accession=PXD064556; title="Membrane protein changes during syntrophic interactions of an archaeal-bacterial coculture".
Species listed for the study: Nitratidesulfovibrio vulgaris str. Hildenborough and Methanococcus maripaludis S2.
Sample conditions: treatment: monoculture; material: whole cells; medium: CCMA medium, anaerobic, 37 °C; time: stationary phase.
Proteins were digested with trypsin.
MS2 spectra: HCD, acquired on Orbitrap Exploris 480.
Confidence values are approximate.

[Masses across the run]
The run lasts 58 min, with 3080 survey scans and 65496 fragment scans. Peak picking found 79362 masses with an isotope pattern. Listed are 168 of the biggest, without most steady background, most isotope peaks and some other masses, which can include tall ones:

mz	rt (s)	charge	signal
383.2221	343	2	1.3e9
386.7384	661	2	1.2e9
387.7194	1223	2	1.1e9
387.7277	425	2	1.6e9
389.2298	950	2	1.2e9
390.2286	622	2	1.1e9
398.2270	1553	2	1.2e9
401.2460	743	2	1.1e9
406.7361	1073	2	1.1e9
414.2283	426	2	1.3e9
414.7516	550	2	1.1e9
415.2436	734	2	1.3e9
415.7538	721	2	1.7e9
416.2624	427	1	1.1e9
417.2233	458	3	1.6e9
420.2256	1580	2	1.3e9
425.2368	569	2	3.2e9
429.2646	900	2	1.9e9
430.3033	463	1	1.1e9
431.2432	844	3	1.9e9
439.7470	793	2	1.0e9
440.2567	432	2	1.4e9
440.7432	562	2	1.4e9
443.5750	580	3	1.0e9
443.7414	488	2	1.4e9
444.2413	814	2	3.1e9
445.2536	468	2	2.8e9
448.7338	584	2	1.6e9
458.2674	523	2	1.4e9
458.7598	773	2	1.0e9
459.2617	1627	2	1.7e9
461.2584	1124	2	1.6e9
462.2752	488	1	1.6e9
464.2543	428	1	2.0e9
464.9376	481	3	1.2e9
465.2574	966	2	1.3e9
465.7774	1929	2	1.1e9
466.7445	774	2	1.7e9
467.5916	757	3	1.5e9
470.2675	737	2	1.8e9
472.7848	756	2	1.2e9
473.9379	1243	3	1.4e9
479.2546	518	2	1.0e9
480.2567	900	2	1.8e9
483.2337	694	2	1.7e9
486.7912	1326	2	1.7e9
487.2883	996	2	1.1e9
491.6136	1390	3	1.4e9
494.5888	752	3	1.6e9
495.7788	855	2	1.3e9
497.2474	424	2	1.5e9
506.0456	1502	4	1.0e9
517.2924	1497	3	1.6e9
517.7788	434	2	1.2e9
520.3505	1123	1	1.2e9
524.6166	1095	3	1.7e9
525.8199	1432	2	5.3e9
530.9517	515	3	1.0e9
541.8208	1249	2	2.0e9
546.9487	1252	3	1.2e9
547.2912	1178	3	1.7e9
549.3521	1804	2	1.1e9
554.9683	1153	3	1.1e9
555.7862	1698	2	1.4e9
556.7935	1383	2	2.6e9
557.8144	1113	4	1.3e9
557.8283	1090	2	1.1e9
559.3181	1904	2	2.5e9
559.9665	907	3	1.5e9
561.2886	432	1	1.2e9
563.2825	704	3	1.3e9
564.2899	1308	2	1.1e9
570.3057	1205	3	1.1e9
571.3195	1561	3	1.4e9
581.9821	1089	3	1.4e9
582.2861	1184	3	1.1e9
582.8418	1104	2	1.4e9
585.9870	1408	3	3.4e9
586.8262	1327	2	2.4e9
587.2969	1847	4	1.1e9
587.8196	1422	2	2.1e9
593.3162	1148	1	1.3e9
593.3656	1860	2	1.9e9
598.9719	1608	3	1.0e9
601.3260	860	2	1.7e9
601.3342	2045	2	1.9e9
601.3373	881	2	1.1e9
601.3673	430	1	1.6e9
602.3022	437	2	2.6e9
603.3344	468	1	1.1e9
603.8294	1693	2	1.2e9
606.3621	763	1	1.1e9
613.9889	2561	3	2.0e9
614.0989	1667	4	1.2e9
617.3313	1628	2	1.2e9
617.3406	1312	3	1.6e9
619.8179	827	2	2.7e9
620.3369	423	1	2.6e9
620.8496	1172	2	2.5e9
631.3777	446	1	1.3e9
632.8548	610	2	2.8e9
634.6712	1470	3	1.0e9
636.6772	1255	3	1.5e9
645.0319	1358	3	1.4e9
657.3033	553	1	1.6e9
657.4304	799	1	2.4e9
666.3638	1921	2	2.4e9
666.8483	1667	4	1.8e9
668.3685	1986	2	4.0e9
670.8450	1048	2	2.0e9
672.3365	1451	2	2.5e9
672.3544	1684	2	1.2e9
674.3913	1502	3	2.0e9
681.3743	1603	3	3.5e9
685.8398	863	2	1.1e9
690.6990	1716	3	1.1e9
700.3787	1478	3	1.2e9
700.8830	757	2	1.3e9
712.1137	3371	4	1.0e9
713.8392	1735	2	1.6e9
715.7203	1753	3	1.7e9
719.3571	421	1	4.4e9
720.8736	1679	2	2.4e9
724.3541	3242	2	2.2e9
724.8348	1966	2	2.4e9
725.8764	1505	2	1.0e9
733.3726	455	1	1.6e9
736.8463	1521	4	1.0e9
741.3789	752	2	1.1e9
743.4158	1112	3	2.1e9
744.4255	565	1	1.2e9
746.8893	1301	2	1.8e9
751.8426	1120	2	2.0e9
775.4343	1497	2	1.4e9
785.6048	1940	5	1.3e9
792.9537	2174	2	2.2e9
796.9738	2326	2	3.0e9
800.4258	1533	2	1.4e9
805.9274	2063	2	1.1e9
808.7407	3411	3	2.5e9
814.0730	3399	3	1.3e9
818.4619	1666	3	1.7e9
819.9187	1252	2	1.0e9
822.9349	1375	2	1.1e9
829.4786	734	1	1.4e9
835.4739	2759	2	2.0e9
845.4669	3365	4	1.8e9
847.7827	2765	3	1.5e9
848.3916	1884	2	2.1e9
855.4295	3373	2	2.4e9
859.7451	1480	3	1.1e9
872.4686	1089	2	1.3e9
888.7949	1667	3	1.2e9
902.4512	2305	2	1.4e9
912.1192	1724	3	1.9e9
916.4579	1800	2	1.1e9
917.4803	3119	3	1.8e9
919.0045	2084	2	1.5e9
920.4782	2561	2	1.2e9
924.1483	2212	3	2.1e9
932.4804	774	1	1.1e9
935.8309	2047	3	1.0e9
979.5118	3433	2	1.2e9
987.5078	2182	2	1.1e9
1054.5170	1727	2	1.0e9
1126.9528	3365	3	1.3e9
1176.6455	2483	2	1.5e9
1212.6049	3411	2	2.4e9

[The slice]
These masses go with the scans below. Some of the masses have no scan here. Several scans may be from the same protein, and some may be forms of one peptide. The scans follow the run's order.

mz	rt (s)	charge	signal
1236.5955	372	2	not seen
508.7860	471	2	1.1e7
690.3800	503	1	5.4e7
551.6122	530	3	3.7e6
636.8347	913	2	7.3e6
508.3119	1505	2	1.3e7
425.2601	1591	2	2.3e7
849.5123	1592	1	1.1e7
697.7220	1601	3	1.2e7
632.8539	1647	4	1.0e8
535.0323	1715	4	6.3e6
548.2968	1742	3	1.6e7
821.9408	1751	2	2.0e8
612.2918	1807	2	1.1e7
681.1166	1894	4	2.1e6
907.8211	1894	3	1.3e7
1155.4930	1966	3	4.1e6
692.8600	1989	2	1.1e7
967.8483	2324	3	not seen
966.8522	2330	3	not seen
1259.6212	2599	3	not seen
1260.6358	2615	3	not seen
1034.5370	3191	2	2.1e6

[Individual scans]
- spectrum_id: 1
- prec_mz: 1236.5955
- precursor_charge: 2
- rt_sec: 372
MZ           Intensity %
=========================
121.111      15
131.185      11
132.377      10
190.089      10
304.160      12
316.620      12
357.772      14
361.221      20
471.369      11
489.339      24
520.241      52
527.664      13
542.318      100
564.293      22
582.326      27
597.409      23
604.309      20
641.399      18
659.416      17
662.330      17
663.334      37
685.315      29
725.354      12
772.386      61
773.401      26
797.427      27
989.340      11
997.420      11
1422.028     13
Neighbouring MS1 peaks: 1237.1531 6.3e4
Assigned peaks: none
Hits: unidentified

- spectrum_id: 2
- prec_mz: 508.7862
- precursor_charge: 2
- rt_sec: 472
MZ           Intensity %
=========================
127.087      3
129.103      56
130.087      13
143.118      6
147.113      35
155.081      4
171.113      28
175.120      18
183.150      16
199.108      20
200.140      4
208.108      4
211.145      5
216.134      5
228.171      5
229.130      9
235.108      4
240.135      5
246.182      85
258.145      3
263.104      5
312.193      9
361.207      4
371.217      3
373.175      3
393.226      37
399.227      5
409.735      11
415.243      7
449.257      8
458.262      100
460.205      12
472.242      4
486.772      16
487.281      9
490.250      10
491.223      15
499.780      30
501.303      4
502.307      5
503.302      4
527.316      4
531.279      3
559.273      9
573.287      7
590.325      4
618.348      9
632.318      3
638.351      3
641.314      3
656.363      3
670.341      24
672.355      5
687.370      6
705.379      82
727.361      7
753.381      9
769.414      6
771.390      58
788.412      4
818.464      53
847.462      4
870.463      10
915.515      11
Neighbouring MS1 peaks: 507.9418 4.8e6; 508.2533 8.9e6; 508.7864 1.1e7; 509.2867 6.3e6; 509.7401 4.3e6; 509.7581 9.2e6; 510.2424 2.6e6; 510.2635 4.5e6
Assigned peaks: y_1 +K 147.11; y_2 +V 246.18; y_3 +D 361.21; y_4 +E 490.25; y_5 +K 618.35; y_6 +S 705.38; y_7 +I 818.46; y_7²⁺ 409.74; y_8 +P 915.52; y_8²⁺ 458.26; b_2 +TP 199.11; b_3 +I 312.19; b_4 +S 399.23; b_5 +K 527.32; b_6 +E 656.36; b_7 +D 771.39; b_8 +V 870.46; y_1-H2O 129.10; y_1-NH3 130.09; y_2-H2O 228.17; y_4-H2O 472.24; y_6-H2O 687.37; y_8-H2O²⁺ 449.26; b_6-H2O 638.35; b_7-H2O 753.38; a_2 171.11; p-H2O²⁺ 499.78; int PI-CO 183.15; int PI 211.15; int SK 216.13; int KE-H2O 240.14; int KE 258.15; int KED 373.18; int SKED 460.21; int PISKED 670.34
Hits:
- TPISKEDVK: firm, 99%
Source protein: Fe-S type hydro-lyases tartrate/fumarate beta region (MMP1548, Q6LX06)

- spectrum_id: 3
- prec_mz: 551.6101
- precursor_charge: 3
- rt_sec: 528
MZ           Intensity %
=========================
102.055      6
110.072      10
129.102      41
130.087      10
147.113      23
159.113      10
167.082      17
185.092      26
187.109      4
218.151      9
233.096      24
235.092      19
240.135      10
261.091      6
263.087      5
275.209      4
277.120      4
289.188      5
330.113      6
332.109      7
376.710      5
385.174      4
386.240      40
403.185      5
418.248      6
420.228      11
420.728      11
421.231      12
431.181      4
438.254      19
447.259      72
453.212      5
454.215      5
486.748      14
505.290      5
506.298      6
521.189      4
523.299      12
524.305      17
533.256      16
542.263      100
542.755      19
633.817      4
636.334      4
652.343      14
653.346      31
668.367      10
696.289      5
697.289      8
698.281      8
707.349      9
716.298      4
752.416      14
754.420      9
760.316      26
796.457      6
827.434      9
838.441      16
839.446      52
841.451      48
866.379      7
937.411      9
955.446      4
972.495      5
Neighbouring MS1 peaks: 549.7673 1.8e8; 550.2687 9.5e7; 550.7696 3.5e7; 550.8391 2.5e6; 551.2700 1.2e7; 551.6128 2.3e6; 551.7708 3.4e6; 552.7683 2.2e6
Assigned peaks: none
Hits: none found

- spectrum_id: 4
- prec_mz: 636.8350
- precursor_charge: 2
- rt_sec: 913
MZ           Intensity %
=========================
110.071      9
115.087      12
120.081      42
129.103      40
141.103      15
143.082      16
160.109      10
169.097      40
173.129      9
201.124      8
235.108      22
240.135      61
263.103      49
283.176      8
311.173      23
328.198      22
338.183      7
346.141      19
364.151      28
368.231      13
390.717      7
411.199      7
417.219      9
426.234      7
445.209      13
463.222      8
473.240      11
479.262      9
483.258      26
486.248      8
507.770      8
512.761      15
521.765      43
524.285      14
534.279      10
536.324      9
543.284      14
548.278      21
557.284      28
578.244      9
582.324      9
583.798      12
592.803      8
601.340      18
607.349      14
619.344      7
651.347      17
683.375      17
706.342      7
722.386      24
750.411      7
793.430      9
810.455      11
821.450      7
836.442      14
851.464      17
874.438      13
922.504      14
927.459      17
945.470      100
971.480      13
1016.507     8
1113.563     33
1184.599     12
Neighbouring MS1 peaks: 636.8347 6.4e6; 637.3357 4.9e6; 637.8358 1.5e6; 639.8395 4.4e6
Assigned peaks: none
Hits: no peptide assigned

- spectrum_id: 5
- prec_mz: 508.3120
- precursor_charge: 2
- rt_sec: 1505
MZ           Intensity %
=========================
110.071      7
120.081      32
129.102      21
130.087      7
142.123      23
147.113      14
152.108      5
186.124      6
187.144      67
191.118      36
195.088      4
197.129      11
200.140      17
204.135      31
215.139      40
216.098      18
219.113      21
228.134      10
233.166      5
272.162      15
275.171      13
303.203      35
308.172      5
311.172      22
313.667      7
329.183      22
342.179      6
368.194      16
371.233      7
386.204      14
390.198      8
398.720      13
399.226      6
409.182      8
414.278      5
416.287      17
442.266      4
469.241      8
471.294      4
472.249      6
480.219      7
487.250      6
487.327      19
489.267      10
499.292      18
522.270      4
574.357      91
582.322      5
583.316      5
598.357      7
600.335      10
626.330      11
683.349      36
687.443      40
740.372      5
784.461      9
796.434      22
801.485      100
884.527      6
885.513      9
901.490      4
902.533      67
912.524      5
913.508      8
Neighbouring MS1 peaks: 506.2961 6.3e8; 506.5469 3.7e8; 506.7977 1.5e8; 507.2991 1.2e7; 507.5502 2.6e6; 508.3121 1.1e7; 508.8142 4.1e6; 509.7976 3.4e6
Assigned peaks: y_1 +K 147.11; y_2 +G 204.14; y_3 +V 303.20; y_4 +I 416.29; y_5 +A 487.33; y_6 +S 574.36; y_7 +I 687.44; y_8 +N 801.49; y_9 +T 902.53; b_2 +IT 215.14; b_3 +N 329.18; b_4 +I 442.27; b_6 +SA 600.34; y_1-H2O 129.10; y_1-NH3 130.09; y_2-H2O 186.12; y_8-NH3 784.46; y_9-H2O 884.53; y_9-NH3 885.51; b_2-H2O 197.13; b_3-H2O 311.17; b_6-H2O 582.32; a_2 187.14; int NI-CO 200.14; int TN 216.10; int NI 228.13; int ISA 272.16; int NISA 386.20
Hits:
- ITNISAIVGK: firm, 99%
Source protein: Fe-S type hydro-lyases tartrate/fumarate beta region (MMP1548, Q6LX06)

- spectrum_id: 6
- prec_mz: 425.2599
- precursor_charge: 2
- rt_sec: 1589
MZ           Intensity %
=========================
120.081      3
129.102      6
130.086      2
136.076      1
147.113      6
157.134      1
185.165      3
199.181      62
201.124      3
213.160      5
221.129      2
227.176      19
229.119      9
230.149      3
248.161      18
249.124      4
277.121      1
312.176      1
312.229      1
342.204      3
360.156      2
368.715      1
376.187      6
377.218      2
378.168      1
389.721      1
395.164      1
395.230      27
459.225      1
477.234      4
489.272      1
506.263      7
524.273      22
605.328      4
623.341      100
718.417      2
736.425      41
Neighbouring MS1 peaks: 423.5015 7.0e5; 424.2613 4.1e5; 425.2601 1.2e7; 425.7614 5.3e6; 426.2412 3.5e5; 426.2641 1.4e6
Assigned peaks: y_1 +K 147.11; y_2 +T 248.16; y_3 +F 395.23; y_4 +E 524.27; y_5 +V 623.34; y_5²⁺ 312.18; y_6 +L 736.43; y_6²⁺ 368.72; b_2 +LL 227.18; y_1-H2O 129.10; y_1-NH3 130.09; y_2-H2O 230.15; y_3-H2O 377.22; y_4-H2O 506.26; y_5-H2O 605.33; y_6-H2O 718.42; a_2 199.18; int LV-CO 185.17; int VE-CO 201.12; int LV 213.16; int FT-CO 221.13; int VE 229.12; int FT 249.12; int EF 277.12; int LVE 342.20; int EFT-H2O 360.16; int VEF 376.19; int EFT 378.17; int VEFT 477.23; int LVEF 489.27; imm(F) 120.08
Hits:
- LLVEFTK: firm, 99%
Source protein: S-layer protein outer domain-containing protein (MMP1493, Q6LX59)

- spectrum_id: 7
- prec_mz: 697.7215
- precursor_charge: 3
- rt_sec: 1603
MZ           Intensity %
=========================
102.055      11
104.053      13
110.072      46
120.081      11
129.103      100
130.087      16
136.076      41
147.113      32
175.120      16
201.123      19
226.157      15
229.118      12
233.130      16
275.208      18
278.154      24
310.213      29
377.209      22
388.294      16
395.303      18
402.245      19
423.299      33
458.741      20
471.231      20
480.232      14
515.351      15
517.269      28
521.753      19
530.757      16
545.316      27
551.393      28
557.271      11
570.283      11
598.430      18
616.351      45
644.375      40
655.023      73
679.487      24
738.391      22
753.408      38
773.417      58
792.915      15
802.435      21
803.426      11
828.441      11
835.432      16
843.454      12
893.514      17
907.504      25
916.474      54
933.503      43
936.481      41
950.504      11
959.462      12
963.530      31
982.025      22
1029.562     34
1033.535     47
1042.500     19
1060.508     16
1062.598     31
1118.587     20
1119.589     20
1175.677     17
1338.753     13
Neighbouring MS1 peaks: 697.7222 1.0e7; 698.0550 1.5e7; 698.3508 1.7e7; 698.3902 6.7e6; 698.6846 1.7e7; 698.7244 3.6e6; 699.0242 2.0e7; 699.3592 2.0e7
Assigned peaks: y_1 +K 147.11; y_2 +M 278.15; y_5 +GPI 545.32; y_6 +A 616.35; y_7 +H 753.41; y_7²⁺ 377.21; y_8 +Y 916.47; y_8²⁺ 458.74; y_9 +I 1029.56; y_15²⁺ 828.44; y_17²⁺ +PI 933.50; y_18²⁺ +P 982.03; y_18³⁺ 655.02; b_2 +KP 226.16; b_9 963.53; b_10 +V 1062.60; b_11 +I 1175.68; b_12 +Y 1338.75; b_15²⁺ +HAG 802.44; b_17²⁺ +PI 907.50; y_1-H2O 129.10; y_1-NH3 130.09; imm(E) 102.06; imm(M) 104.05; imm(H) 110.07; imm(Y) 136.08
Hits:
- KPPINLENGVIYHAGPIMK: firm, 99%
Source protein: Fe-S type hydro-lyases tartrate/fumarate beta region (MMP1548, Q6LX06)
Probably mixed in: EVLHVHEDTPYEEILNR [z=3] - y_1 175.12; b_2 229.12; y_3 402.25; y_5 644.38; y_6 773.42; y_7 936.48; b_8 959.46; y_8 1033.54; b_9 1060.51

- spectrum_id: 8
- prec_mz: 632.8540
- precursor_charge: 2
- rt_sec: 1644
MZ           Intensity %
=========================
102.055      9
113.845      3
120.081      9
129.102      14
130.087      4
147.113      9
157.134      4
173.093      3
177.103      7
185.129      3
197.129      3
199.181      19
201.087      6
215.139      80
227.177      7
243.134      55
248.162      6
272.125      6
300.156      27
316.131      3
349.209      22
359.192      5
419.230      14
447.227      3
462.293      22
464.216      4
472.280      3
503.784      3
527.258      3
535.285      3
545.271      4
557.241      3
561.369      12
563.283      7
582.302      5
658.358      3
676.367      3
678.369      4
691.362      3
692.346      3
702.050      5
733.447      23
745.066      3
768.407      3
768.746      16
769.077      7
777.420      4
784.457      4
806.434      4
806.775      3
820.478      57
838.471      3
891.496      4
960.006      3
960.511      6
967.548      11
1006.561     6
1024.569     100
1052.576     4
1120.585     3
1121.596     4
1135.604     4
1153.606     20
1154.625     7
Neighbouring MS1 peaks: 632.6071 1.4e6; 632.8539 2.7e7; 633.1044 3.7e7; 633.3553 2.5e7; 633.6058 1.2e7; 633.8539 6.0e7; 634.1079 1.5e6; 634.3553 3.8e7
Assigned peaks: none
Hits: none found

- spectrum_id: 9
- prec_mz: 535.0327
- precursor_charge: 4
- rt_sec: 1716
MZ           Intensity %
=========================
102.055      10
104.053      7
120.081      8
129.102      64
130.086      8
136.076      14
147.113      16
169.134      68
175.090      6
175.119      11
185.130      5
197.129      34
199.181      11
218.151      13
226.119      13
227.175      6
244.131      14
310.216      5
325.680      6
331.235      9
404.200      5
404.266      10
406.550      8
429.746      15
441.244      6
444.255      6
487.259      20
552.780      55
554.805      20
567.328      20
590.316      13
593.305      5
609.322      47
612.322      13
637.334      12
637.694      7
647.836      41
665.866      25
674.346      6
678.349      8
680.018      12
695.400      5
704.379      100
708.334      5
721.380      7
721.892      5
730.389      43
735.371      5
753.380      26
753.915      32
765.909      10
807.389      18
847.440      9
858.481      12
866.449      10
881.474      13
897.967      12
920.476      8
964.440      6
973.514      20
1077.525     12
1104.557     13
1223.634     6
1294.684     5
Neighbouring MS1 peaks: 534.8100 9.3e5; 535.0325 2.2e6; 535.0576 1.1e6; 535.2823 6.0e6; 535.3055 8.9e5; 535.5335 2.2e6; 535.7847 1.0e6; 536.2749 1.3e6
Assigned peaks: y_1 +R 175.12; y_3 +TK 404.27; y_4 +Y 567.33; y_5 +Y 730.39; y_5³⁺ 244.13; y_6 +K 858.48; y_6²⁺ 429.75; y_7 +D 973.51; y_7²⁺ 487.26; y_8 +M 1104.56; y_8²⁺ 552.78; y_9²⁺ +L 609.32; y_9³⁺ 406.55; y_10²⁺ +L 665.87; y_12²⁺ +AE 765.91; y_13²⁺ +Y 847.44; y_14²⁺ +T 897.97; y_16³⁺ +DK 680.02; b_6 678.35; b_7 +E 807.39; b_7²⁺ 404.20; b_8 +L 920.48; y_11-H2O²⁺ 721.38; imm(E) 102.06; imm(M) 104.05; imm(Y) 136.08
Hits:
- VDKTYAELLMDKYYTKR: firm, 99%
Source protein: S-layer protein outer domain-containing protein (MMP1493, Q6LX59)

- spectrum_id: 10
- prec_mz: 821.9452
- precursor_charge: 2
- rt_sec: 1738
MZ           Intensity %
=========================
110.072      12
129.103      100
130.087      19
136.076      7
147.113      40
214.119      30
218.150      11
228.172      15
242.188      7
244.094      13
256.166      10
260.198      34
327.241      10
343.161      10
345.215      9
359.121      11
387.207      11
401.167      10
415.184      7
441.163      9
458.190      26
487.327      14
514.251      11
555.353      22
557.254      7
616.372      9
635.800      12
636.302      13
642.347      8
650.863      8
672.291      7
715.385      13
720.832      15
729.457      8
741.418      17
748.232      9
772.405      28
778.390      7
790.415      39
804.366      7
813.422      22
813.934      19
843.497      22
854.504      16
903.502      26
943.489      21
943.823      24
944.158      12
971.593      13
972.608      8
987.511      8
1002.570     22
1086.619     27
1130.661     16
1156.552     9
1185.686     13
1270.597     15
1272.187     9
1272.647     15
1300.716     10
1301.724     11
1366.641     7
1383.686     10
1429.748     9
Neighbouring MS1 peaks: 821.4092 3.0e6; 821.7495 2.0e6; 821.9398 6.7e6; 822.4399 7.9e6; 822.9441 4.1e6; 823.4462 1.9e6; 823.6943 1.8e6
Assigned peaks: y_1 +K 147.11; y_2 +L 260.20; y_4 +NI 487.33; y_5 +E 616.37; y_6 +L 729.46; y_7 +N 843.50; y_8 +K 971.59; y_9 +D 1086.62; y_10 +V 1185.69; y_11 +D 1300.72; y_11²⁺ 650.86; y_12 +E 1429.75; y_12²⁺ 715.39; y_13²⁺ +N 772.41; b_2 +VN 214.12; b_3 +E 343.16; b_4 +D 458.19; b_5 +V 557.25; b_6 +D 672.29; b_9²⁺ +KNL 514.25; b_10 +E 1156.55; b_11 +N 1270.60; b_11²⁺ 635.80; b_12 +I 1383.69; y_1-H2O 129.10; y_1-NH3 130.09; y_2-H2O 242.19; y_11-NH3²⁺ 642.35; b_4-NH3 441.16; b_12-NH3 1366.64; p-NH3²⁺ 813.42; int NE 244.09; int NED 359.12; b_11²⁺ iso1 636.30; y_11 iso1 1301.72
Hits:
- VNEDVDKNLENILK: tentative, 60%
- VNEDVDKNLENIIK: speculative, 30%
Source protein: Fe-S type hydro-lyases tartrate/fumarate beta region (MMP1548, Q6LX06)

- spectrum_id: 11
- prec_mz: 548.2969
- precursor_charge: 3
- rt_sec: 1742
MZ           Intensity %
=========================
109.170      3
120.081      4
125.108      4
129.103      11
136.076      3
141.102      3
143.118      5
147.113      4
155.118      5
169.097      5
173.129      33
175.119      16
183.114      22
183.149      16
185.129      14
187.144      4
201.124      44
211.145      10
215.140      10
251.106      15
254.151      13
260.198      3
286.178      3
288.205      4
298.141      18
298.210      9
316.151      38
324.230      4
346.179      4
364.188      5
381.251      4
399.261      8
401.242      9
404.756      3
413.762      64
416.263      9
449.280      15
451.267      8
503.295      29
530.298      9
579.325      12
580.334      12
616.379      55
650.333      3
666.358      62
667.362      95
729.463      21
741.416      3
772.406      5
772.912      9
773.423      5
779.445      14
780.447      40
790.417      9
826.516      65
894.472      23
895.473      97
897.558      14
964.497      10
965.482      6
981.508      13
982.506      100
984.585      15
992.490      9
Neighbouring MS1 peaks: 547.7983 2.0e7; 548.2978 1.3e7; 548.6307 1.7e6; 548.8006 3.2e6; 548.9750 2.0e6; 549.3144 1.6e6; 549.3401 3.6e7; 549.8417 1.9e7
Assigned peaks: y_1 +K 147.11; y_2 +L 260.20; y_3²⁺ +I 187.14; y_13²⁺ 772.41; y_1-H2O 129.10; y_13²⁺ iso1 772.91
Hits:
- VNEDVDKNLENILK: tentative, 60%
- VNEDVDKNLENIIK: speculative, 30%
Source protein: Fe-S type hydro-lyases tartrate/fumarate beta region (MMP1548, Q6LX06)
Probably mixed in: LSDISQYLR [z=2] - y_1 175.12; b_2 201.12; y_2 288.21; b_3 316.15; y_3 451.27; y_4 579.33; y_5 666.36; y_6 779.45; y_7 894.47; y_8 981.51

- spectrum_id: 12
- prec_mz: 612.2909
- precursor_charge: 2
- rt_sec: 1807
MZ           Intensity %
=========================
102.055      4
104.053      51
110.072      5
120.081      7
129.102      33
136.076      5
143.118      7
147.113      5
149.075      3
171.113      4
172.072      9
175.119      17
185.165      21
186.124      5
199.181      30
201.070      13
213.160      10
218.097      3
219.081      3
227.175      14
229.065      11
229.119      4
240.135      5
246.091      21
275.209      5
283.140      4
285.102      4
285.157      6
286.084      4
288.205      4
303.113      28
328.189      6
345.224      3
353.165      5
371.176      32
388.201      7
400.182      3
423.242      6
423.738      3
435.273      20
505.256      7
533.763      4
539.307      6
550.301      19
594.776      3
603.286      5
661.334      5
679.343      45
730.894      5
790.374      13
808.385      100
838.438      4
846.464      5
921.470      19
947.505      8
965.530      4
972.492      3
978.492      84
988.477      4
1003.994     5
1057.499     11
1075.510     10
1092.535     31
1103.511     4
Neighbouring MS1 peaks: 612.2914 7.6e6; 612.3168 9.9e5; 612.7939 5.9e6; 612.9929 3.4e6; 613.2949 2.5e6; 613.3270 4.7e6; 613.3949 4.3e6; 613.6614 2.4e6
Assigned peaks: y_1 +R 175.12; y_2 +I 288.21; y_3 +F 435.27; y_4 +D 550.30; y_5 +E 679.34; y_6 +E 808.39; y_7 +L 921.47; y_8 +G 978.49; y_9 +N 1092.54; b_2 +MN 246.09; b_3 +G 303.11; y_5-H2O 661.33; y_6-H2O 790.37; y_9-NH3 1075.51; b_2-NH3 229.07; b_3-H2O 285.10; b_3-NH3 286.08; a_2 218.10; p-H2O²⁺ 603.29; int GL-CO 143.12; int GL 171.11; int NG 172.07; int NGL 285.16; imm(E) 102.06; imm(M) 104.05; imm(F) 120.08
Hits:
- MNGLEEDFIR: firm, 99%
Source protein: Fe-S type hydro-lyases tartrate/fumarate beta region (MMP1548, Q6LX06)

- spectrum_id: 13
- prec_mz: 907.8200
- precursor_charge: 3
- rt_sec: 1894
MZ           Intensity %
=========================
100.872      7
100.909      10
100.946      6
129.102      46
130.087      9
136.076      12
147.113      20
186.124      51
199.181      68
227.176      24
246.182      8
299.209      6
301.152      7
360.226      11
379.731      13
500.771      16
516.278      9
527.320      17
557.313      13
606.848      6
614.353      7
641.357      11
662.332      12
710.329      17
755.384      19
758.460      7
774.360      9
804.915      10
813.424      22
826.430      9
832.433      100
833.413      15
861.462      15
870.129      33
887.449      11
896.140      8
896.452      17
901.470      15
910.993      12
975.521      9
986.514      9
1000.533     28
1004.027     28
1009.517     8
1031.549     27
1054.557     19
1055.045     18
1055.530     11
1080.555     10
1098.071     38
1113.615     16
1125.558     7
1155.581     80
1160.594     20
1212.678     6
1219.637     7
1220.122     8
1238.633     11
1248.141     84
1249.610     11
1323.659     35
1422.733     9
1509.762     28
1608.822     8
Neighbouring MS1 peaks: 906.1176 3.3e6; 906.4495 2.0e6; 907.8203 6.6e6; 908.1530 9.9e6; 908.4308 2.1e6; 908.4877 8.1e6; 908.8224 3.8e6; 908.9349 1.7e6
Assigned peaks: y_1 +K 147.11; y_2 +V 246.18; y_3 +N 360.23; y_6 +RIE 758.46; y_6²⁺ 379.73; y_9 +GTD 1031.55; y_9²⁺ 516.28; y_10 +E 1160.59; y_11 +Y 1323.66; y_11²⁺ 662.33; y_12 +V 1422.73; y_13 +S 1509.76; y_13²⁺ 755.38; y_14 +V 1608.82; y_14²⁺ 804.92; y_15²⁺ +L 861.46; y_16²⁺ +V 910.99; y_17²⁺ +E 975.52; y_18²⁺ +G 1004.03; y_19²⁺ +T 1054.56; y_20²⁺ +S 1098.07; y_21²⁺ +D 1155.58; y_22²⁺ +K 1219.64; y_22³⁺ 813.42; y_23²⁺ +G 1248.14; y_23³⁺ 832.43; y_24³⁺ +I 870.13; b_2 +II 227.18; b_5 +GKD 527.32; b_6 +S 614.35; b_9 +TGE 901.47; b_10 +V 1000.53; b_10²⁺ 500.77; b_11 +L 1113.62; b_11²⁺ 557.31; b_12 +V 1212.68; b_12²⁺ 606.85; b_23²⁺ 1238.63; y_1-H2O 129.10; y_1-NH3 130.09; b_13-H2O²⁺ 641.36; a_2 199.18; int GK 186.12; int IGK 299.21; int GKD 301.15; imm(Y) 136.08
Hits:
- IIGKDSTGEVLVSVYEGTDRIENVK: firm, 99%
Source protein: S-layer protein outer domain-containing protein (MMP1493, Q6LX59)

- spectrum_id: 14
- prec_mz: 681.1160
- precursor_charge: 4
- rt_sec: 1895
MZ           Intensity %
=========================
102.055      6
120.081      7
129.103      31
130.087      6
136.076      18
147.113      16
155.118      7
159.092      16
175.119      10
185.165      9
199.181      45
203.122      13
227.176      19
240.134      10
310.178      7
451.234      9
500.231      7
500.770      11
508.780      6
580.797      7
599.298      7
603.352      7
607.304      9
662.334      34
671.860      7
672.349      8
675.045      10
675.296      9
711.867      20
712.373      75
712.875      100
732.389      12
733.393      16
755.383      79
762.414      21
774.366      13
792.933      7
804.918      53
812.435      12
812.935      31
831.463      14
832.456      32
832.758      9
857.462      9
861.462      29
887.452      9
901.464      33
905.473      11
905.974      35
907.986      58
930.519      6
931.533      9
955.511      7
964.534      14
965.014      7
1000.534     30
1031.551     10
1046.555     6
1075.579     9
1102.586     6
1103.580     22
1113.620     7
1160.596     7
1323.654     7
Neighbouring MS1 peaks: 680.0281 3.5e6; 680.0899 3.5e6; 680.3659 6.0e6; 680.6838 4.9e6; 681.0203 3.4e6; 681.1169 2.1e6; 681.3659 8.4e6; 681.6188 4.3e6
The same neutral mass as scan 13, at another charge and at about the same time. Shared peaks include scan 13's y_1, y_9, y_10, y_11, y_11²⁺, y_13²⁺, y_14²⁺ and y_15²⁺.
Assigned peaks: y_1 +K 147.11; y_9 1031.55; y_10 +E 1160.60; y_10²⁺ 580.80; y_11 +Y 1323.65; y_11²⁺ 662.33; y_12²⁺ +V 711.87; y_13²⁺ +S 755.38; y_14²⁺ +V 804.92; y_15²⁺ +L 861.46; b_2 +II 227.18; b_9 901.46; b_9²⁺ 451.23; b_10 +V 1000.53; b_10²⁺ 500.77; b_11 +L 1113.62; y_1-H2O 129.10; y_1-NH3 130.09; a_2 199.18; imm(E) 102.06; imm(Y) 136.08
Hits:
- IIGKDSTGEVLVSVYEGTDRIENVK: good, 90%
Source protein: S-layer protein outer domain-containing protein (MMP1493, Q6LX59)

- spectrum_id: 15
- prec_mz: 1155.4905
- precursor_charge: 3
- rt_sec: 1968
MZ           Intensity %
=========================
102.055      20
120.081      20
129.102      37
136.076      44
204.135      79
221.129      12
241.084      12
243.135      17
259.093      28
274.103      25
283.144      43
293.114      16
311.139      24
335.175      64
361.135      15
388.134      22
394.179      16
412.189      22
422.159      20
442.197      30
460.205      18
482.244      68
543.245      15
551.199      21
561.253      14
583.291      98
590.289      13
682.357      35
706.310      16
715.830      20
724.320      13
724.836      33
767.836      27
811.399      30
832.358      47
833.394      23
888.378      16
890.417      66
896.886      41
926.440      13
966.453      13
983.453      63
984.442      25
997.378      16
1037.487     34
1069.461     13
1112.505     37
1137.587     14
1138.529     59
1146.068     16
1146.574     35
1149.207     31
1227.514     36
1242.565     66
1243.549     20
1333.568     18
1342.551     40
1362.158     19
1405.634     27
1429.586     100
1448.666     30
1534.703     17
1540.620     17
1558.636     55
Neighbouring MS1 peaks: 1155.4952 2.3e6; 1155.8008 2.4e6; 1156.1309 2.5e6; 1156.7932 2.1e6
Assigned peaks: y_2 +GK 204.14; y_3 +M 335.18; y_4 +F 482.24; y_5 +T 583.29; y_6 +V 682.36; y_7 +E 811.40; y_8 +D 926.44; y_9 +G 983.45; y_10 +E 1112.51; y_11 +D 1227.51; y_12 +D 1342.55; y_13 +S 1429.59; y_14 +E 1558.64; b_3 +SGE 274.10; b_4 +S 361.14; b_5 +V 460.21; b_6 +T 561.25; b_7 +Y 724.32; b_9 +KN 966.45; b_11 +FE 1242.57; b_12 +Y 1405.63; b_13²⁺ +E 767.84; b_14²⁺ +E 832.36; b_15²⁺ +E 896.89; y_1-H2O 129.10; y_5-H2O²⁺ 283.14; y_14-H2O 1540.62; b_5-H2O 442.20; b_6-H2O 543.25; b_7-H2O 706.31; b_15-NH3²⁺ 888.38; int EE-H2O 241.08; int EI 243.14; int EE 259.09; int EY 293.11; int EEE 388.13; int EYE 422.16; int EYEE 551.20; imm(E) 102.06; imm(F) 120.08; imm(Y) 136.08
Hits:
- SGESVTYKNFEYEEEIESDDEGDEVTFMGK isolated at M+1: firm, 99%
Source protein: S-layer protein outer domain-containing protein (MMP1493, Q6LX59)

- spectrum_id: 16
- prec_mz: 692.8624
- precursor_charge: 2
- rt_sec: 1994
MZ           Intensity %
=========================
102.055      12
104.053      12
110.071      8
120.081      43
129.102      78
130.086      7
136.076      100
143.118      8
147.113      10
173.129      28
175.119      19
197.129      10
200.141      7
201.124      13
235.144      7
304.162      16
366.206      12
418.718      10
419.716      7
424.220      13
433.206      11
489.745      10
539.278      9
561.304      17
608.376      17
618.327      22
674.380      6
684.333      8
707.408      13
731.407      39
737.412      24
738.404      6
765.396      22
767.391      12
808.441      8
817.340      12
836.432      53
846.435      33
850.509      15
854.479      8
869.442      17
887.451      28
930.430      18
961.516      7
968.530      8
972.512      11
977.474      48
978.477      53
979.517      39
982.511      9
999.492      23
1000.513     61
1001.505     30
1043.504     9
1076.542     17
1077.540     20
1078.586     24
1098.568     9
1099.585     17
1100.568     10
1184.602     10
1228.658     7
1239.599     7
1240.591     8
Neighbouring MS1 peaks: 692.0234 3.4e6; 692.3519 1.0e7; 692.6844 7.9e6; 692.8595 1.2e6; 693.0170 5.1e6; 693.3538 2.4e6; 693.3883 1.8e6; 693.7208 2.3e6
Assigned peaks: y_1 +K 147.11; y_3 +NY 424.22; y_6 +GLL 707.41; y_7 +F 854.48; y_8 +N 968.53; y_10 +SE 1184.60; b_2 +SL 201.12; b_9 961.52; y_1-H2O 129.10; y_1-NH3 130.09; a_2 173.13; imm(E) 102.06; imm(F) 120.08; imm(Y) 136.08
Hits:
- SLSENFGLLNYK: firm, 99%
Source protein: S-layer protein outer domain-containing protein (MMP1493, Q6LX59)

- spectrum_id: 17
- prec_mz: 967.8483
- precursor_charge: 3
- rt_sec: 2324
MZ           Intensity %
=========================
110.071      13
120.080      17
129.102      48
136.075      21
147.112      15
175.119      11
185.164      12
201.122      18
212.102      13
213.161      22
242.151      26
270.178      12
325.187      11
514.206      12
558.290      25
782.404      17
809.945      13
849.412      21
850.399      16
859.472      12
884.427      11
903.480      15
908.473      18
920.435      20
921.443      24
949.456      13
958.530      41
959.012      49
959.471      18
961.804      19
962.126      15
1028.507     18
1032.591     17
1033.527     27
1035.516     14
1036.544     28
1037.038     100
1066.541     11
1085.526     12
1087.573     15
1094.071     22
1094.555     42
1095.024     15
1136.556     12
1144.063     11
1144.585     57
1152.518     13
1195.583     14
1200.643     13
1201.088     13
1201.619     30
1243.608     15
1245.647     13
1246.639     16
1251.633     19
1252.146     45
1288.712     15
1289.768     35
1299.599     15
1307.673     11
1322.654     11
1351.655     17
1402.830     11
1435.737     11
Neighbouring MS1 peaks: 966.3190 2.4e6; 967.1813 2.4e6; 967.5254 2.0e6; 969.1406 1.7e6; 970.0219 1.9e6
Assigned peaks: y_1 +K 147.11; y_8 849.41; y_9 +A 920.44; y_10 +L 1033.53; y_20²⁺ 1037.04; y_22²⁺ +TN 1144.59; y_24²⁺ +TI 1251.63; b_3 +GVI 270.18; y_11-NH3²⁺ 558.29; y_20-NH3²⁺ 1028.51; y_21-NH3²⁺ 1085.53; b_11-NH3 1136.56; a_2 129.10; int LAG 242.15; y_9 iso1 921.44
Hits:
- GVIQTITNPNN(deam)AESTILVLAGSDREGTK isolated at M+2: speculative, 35%
- GVIQTITNPN(deam)NAESTILVLAGSDREGTK isolated at M+2: speculative, 25%
- GVIQTITN(deam)PNNAESTILVLAGSDREGTK isolated at M+2: speculative, 20%
- anything else: speculative, 20%
Source protein: S-layer protein outer domain-containing protein (MMP1493, Q6LX59), if the peptide is right

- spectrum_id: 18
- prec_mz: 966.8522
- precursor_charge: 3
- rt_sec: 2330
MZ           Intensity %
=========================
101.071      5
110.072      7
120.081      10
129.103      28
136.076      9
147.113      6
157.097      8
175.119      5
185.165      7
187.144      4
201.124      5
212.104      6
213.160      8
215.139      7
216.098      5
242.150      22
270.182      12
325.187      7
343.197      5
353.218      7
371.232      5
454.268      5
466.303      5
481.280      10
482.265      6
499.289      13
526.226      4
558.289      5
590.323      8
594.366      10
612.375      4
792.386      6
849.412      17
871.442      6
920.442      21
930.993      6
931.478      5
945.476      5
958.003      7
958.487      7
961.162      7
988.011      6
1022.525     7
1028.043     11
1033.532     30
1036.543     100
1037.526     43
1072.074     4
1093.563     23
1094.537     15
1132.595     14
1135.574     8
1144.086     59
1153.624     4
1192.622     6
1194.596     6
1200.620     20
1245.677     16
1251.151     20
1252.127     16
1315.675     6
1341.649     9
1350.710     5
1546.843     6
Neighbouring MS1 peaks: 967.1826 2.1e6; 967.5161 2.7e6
Assigned peaks: y_1 +K 147.11; y_5 590.32; y_7 +SD 792.39; y_8 +G 849.41; y_9 +A 920.44; y_10 +L 1033.53; y_11 +V 1132.60; y_12 +L 1245.68; y_15 +STI 1546.84; y_18²⁺ +NAE 930.99; y_19²⁺ +N 988.01; y_20²⁺ +P 1036.54; y_21²⁺ +N 1093.56; y_22²⁺ +T 1144.09; y_23²⁺ +I 1200.62; y_24²⁺ +T 1251.15; b_2 +GV 157.10; b_3 +I 270.18; b_5 +QT 499.29; b_6 +I 612.38; y_11-NH3²⁺ 558.29; b_5-H2O 481.28; b_5-NH3 482.27; b_6-H2O 594.37; b_11-NH3 1135.57; a_2 129.10; p-NH3³⁺ 961.16; int VI-CO 185.17; int TI-CO 187.14; int NP 212.10; int VI 213.16; int TI 215.14; int TN 216.10; int IQ 242.15; int IQT-H2O 325.19; int IQT 343.20; int PNNAE 526.23; imm(Q) 101.07
Hits:
- GVIQTITNPNNAESTILVLAGSDREGTK: firm, 99%
Source protein: S-layer protein outer domain-containing protein (MMP1493, Q6LX59)

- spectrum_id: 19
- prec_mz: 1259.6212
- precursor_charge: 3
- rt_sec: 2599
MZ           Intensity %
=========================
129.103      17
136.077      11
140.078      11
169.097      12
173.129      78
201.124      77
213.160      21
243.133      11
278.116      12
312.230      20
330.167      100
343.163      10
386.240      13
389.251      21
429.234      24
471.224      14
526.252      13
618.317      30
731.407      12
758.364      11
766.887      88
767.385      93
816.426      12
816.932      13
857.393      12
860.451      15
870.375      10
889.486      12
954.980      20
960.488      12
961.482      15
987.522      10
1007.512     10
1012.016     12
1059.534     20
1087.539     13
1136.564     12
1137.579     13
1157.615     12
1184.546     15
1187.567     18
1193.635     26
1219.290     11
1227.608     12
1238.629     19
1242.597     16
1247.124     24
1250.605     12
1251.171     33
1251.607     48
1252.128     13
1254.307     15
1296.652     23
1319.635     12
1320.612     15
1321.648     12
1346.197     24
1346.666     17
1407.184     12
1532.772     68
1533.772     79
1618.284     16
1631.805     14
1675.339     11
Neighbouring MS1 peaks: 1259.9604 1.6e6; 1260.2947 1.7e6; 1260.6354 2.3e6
Assigned peaks: y_4 389.25; y_6 +ND 618.32; y_7 +I 731.41; y_8 +E 860.45; y_9 +F 1007.51; y_10 +E 1136.56; y_11 +D 1251.61; y_14 +PAL 1532.77; y_14²⁺ 766.89; y_15 +V 1631.81; y_15²⁺ 816.43; y_17²⁺ +YN 954.98; b_2 +SI 201.12; b_3 +E 330.17; b_4 +V 429.23; y_1-H2O 129.10; y_12-H2O 1346.67; y_14-NH3²⁺ 758.36; y_19-NH3²⁺ 1059.53; b_5-NH3 526.25; a_2 173.13; int PA 169.10; int IV 213.16; int IE 243.13; int YN 278.12; int IVV 312.23; int EVN 343.16; int NENI 471.22; imm(Y) 136.08; y_14²⁺ iso1 767.39; y_15²⁺ iso1 816.93; y_14 iso1 1533.77
Hits:
- SIEVNSDNDIVVNENIIYNVPALDEFEINDGKGK: good, 90%
Source protein: S-layer protein outer domain-containing protein (MMP1493, Q6LX59)

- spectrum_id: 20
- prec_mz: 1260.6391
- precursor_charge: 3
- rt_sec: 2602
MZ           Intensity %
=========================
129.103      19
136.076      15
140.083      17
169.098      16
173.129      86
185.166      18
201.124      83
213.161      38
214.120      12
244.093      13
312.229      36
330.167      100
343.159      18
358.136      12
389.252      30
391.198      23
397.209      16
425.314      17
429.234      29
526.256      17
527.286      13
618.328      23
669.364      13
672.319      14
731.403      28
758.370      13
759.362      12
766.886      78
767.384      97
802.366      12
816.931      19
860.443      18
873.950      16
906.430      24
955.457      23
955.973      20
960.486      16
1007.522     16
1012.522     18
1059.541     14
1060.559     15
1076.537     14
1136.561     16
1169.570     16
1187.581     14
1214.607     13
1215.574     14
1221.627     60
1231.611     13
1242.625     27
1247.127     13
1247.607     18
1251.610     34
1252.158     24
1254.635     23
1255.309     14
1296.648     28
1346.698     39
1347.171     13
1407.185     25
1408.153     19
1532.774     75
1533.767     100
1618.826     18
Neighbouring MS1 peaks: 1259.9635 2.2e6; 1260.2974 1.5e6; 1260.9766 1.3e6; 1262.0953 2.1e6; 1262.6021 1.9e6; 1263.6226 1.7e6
Assigned peaks: y_4 389.25; y_6 +ND 618.33; y_7 +I 731.40; y_8 +E 860.44; y_9 +F 1007.52; y_10 +E 1136.56; y_14 1532.77; y_14²⁺ 766.89; y_17²⁺ +YN(deam)V 955.46; y_22²⁺ 1247.13; y_23²⁺ +V 1296.65; b_2 +SI 201.12; b_3 +E 330.17; b_4 +V 429.23; y_1-H2O 129.10; y_14-NH3²⁺ 758.37; y_19-H2O²⁺ 1059.54; b_5-NH3 526.26; a_2 173.13; int PA 169.10; int IV-CO 185.17; int IV 213.16; int VN 214.12; int NE 244.09; int IVV 312.23; int NEN 358.14; int PALD 397.21; imm(Y) 136.08; y_14²⁺ iso1 767.38; y_14 iso1 1533.77
Hits:
- SIEVNSDNDIVVNENIIYN(deam)VPALDEFEINDGKGK isolated at M+2: tentative, 60%
- SIEVNSDNDIVVNEN(deam)IIYNVPALDEFEINDGKGK isolated at M+2: speculative, 15%
- SIEVNSDNDIVVN(deam)ENIIYNVPALDEFEINDGKGK isolated at M+2: speculative, 10%
- anything else: speculative, 15%
Source protein: S-layer protein outer domain-containing protein (MMP1493, Q6LX59)

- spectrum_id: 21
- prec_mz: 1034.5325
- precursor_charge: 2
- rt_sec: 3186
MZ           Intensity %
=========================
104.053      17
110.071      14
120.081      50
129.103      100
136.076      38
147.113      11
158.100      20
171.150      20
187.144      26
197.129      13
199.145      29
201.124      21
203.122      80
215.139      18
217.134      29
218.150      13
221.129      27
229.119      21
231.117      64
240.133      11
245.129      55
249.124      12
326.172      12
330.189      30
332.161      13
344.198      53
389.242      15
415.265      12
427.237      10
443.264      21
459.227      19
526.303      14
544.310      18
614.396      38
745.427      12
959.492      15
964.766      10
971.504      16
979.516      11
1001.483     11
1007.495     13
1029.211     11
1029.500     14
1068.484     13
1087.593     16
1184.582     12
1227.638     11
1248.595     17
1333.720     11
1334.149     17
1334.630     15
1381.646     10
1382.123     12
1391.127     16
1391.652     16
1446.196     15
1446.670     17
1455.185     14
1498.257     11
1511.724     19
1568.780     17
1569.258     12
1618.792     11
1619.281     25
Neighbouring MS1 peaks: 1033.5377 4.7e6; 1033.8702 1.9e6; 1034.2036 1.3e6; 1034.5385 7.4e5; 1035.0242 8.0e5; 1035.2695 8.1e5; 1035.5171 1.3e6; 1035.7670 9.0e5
Assigned peaks: none
Hits: no confident match

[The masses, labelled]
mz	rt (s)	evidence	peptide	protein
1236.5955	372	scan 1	no label	-
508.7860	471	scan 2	TPISKEDVK	Fe-S type hydro-lyases tartrate/fumarate beta region (Q6LX06)
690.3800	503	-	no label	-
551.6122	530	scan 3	no label	-
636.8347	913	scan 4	no label	-
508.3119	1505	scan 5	ITNISAIVGK	Fe-S type hydro-lyases tartrate/fumarate beta region (Q6LX06)
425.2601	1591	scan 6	LLVEFTK	S-layer protein outer domain-containing protein (Q6LX59)
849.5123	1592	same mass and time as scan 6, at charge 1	LLVEFTK	S-layer protein outer domain-containing protein (Q6LX59)
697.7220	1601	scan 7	KPPINLENGVIYHAGPIMK	Fe-S type hydro-lyases tartrate/fumarate beta region (Q6LX06)
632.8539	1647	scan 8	no label	-
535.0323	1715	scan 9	VDKTYAELLMDKYYTKR	S-layer protein outer domain-containing protein (Q6LX59)
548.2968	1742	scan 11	VNEDVDKNLENILK (I or L uncertain)	Fe-S type hydro-lyases tartrate/fumarate beta region (Q6LX06)
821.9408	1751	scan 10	VNEDVDKNLENILK (I or L uncertain)	Fe-S type hydro-lyases tartrate/fumarate beta region (Q6LX06)
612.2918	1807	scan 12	MNGLEEDFIR	Fe-S type hydro-lyases tartrate/fumarate beta region (Q6LX06)
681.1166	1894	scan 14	IIGKDSTGEVLVSVYEGTDRIENVK	S-layer protein outer domain-containing protein (Q6LX59)
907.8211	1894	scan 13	IIGKDSTGEVLVSVYEGTDRIENVK	S-layer protein outer domain-containing protein (Q6LX59)
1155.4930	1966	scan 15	SGESVTYKNFEYEEEIESDDEGDEVTFMGK isolated at M+1	S-layer protein outer domain-containing protein (Q6LX59)
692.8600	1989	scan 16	SLSENFGLLNYK	S-layer protein outer domain-containing protein (Q6LX59)
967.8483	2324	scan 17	GVIQTITNPNN(deam)AESTILVLAGSDREGTK isolated at M+2 (only a guess)	S-layer protein outer domain-containing protein (Q6LX59), if the peptide is right
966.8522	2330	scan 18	GVIQTITNPNNAESTILVLAGSDREGTK	S-layer protein outer domain-containing protein (Q6LX59)
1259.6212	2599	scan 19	SIEVNSDNDIVVNENIIYNVPALDEFEINDGKGK	S-layer protein outer domain-containing protein (Q6LX59)
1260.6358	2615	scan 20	SIEVNSDNDIVVNENIIYN(deam)VPALDEFEINDGKGK isolated at M+2 (uncertain)	S-layer protein outer domain-containing protein (Q6LX59)
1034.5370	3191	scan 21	no label	-

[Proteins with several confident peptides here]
- Scans 2, 5, 7, 10, 11 and 12: 5 peptides of Fe-S type hydro-lyases tartrate/fumarate beta region (MMP1548, Q6LX06). These scans cover residues 5-13, 43-61, 80-99 and 175-188 of its 190 residues.
- Scans 6, 9, 13, 14, 15, 16, 18, 19 and 20: 7 peptides of S-layer protein outer domain-containing protein (MMP1493, Q6LX59). These scans cover residues 39-126, 163-187, 257-268 and 390-417 of its 447 residues. Scan 17 may belong here too.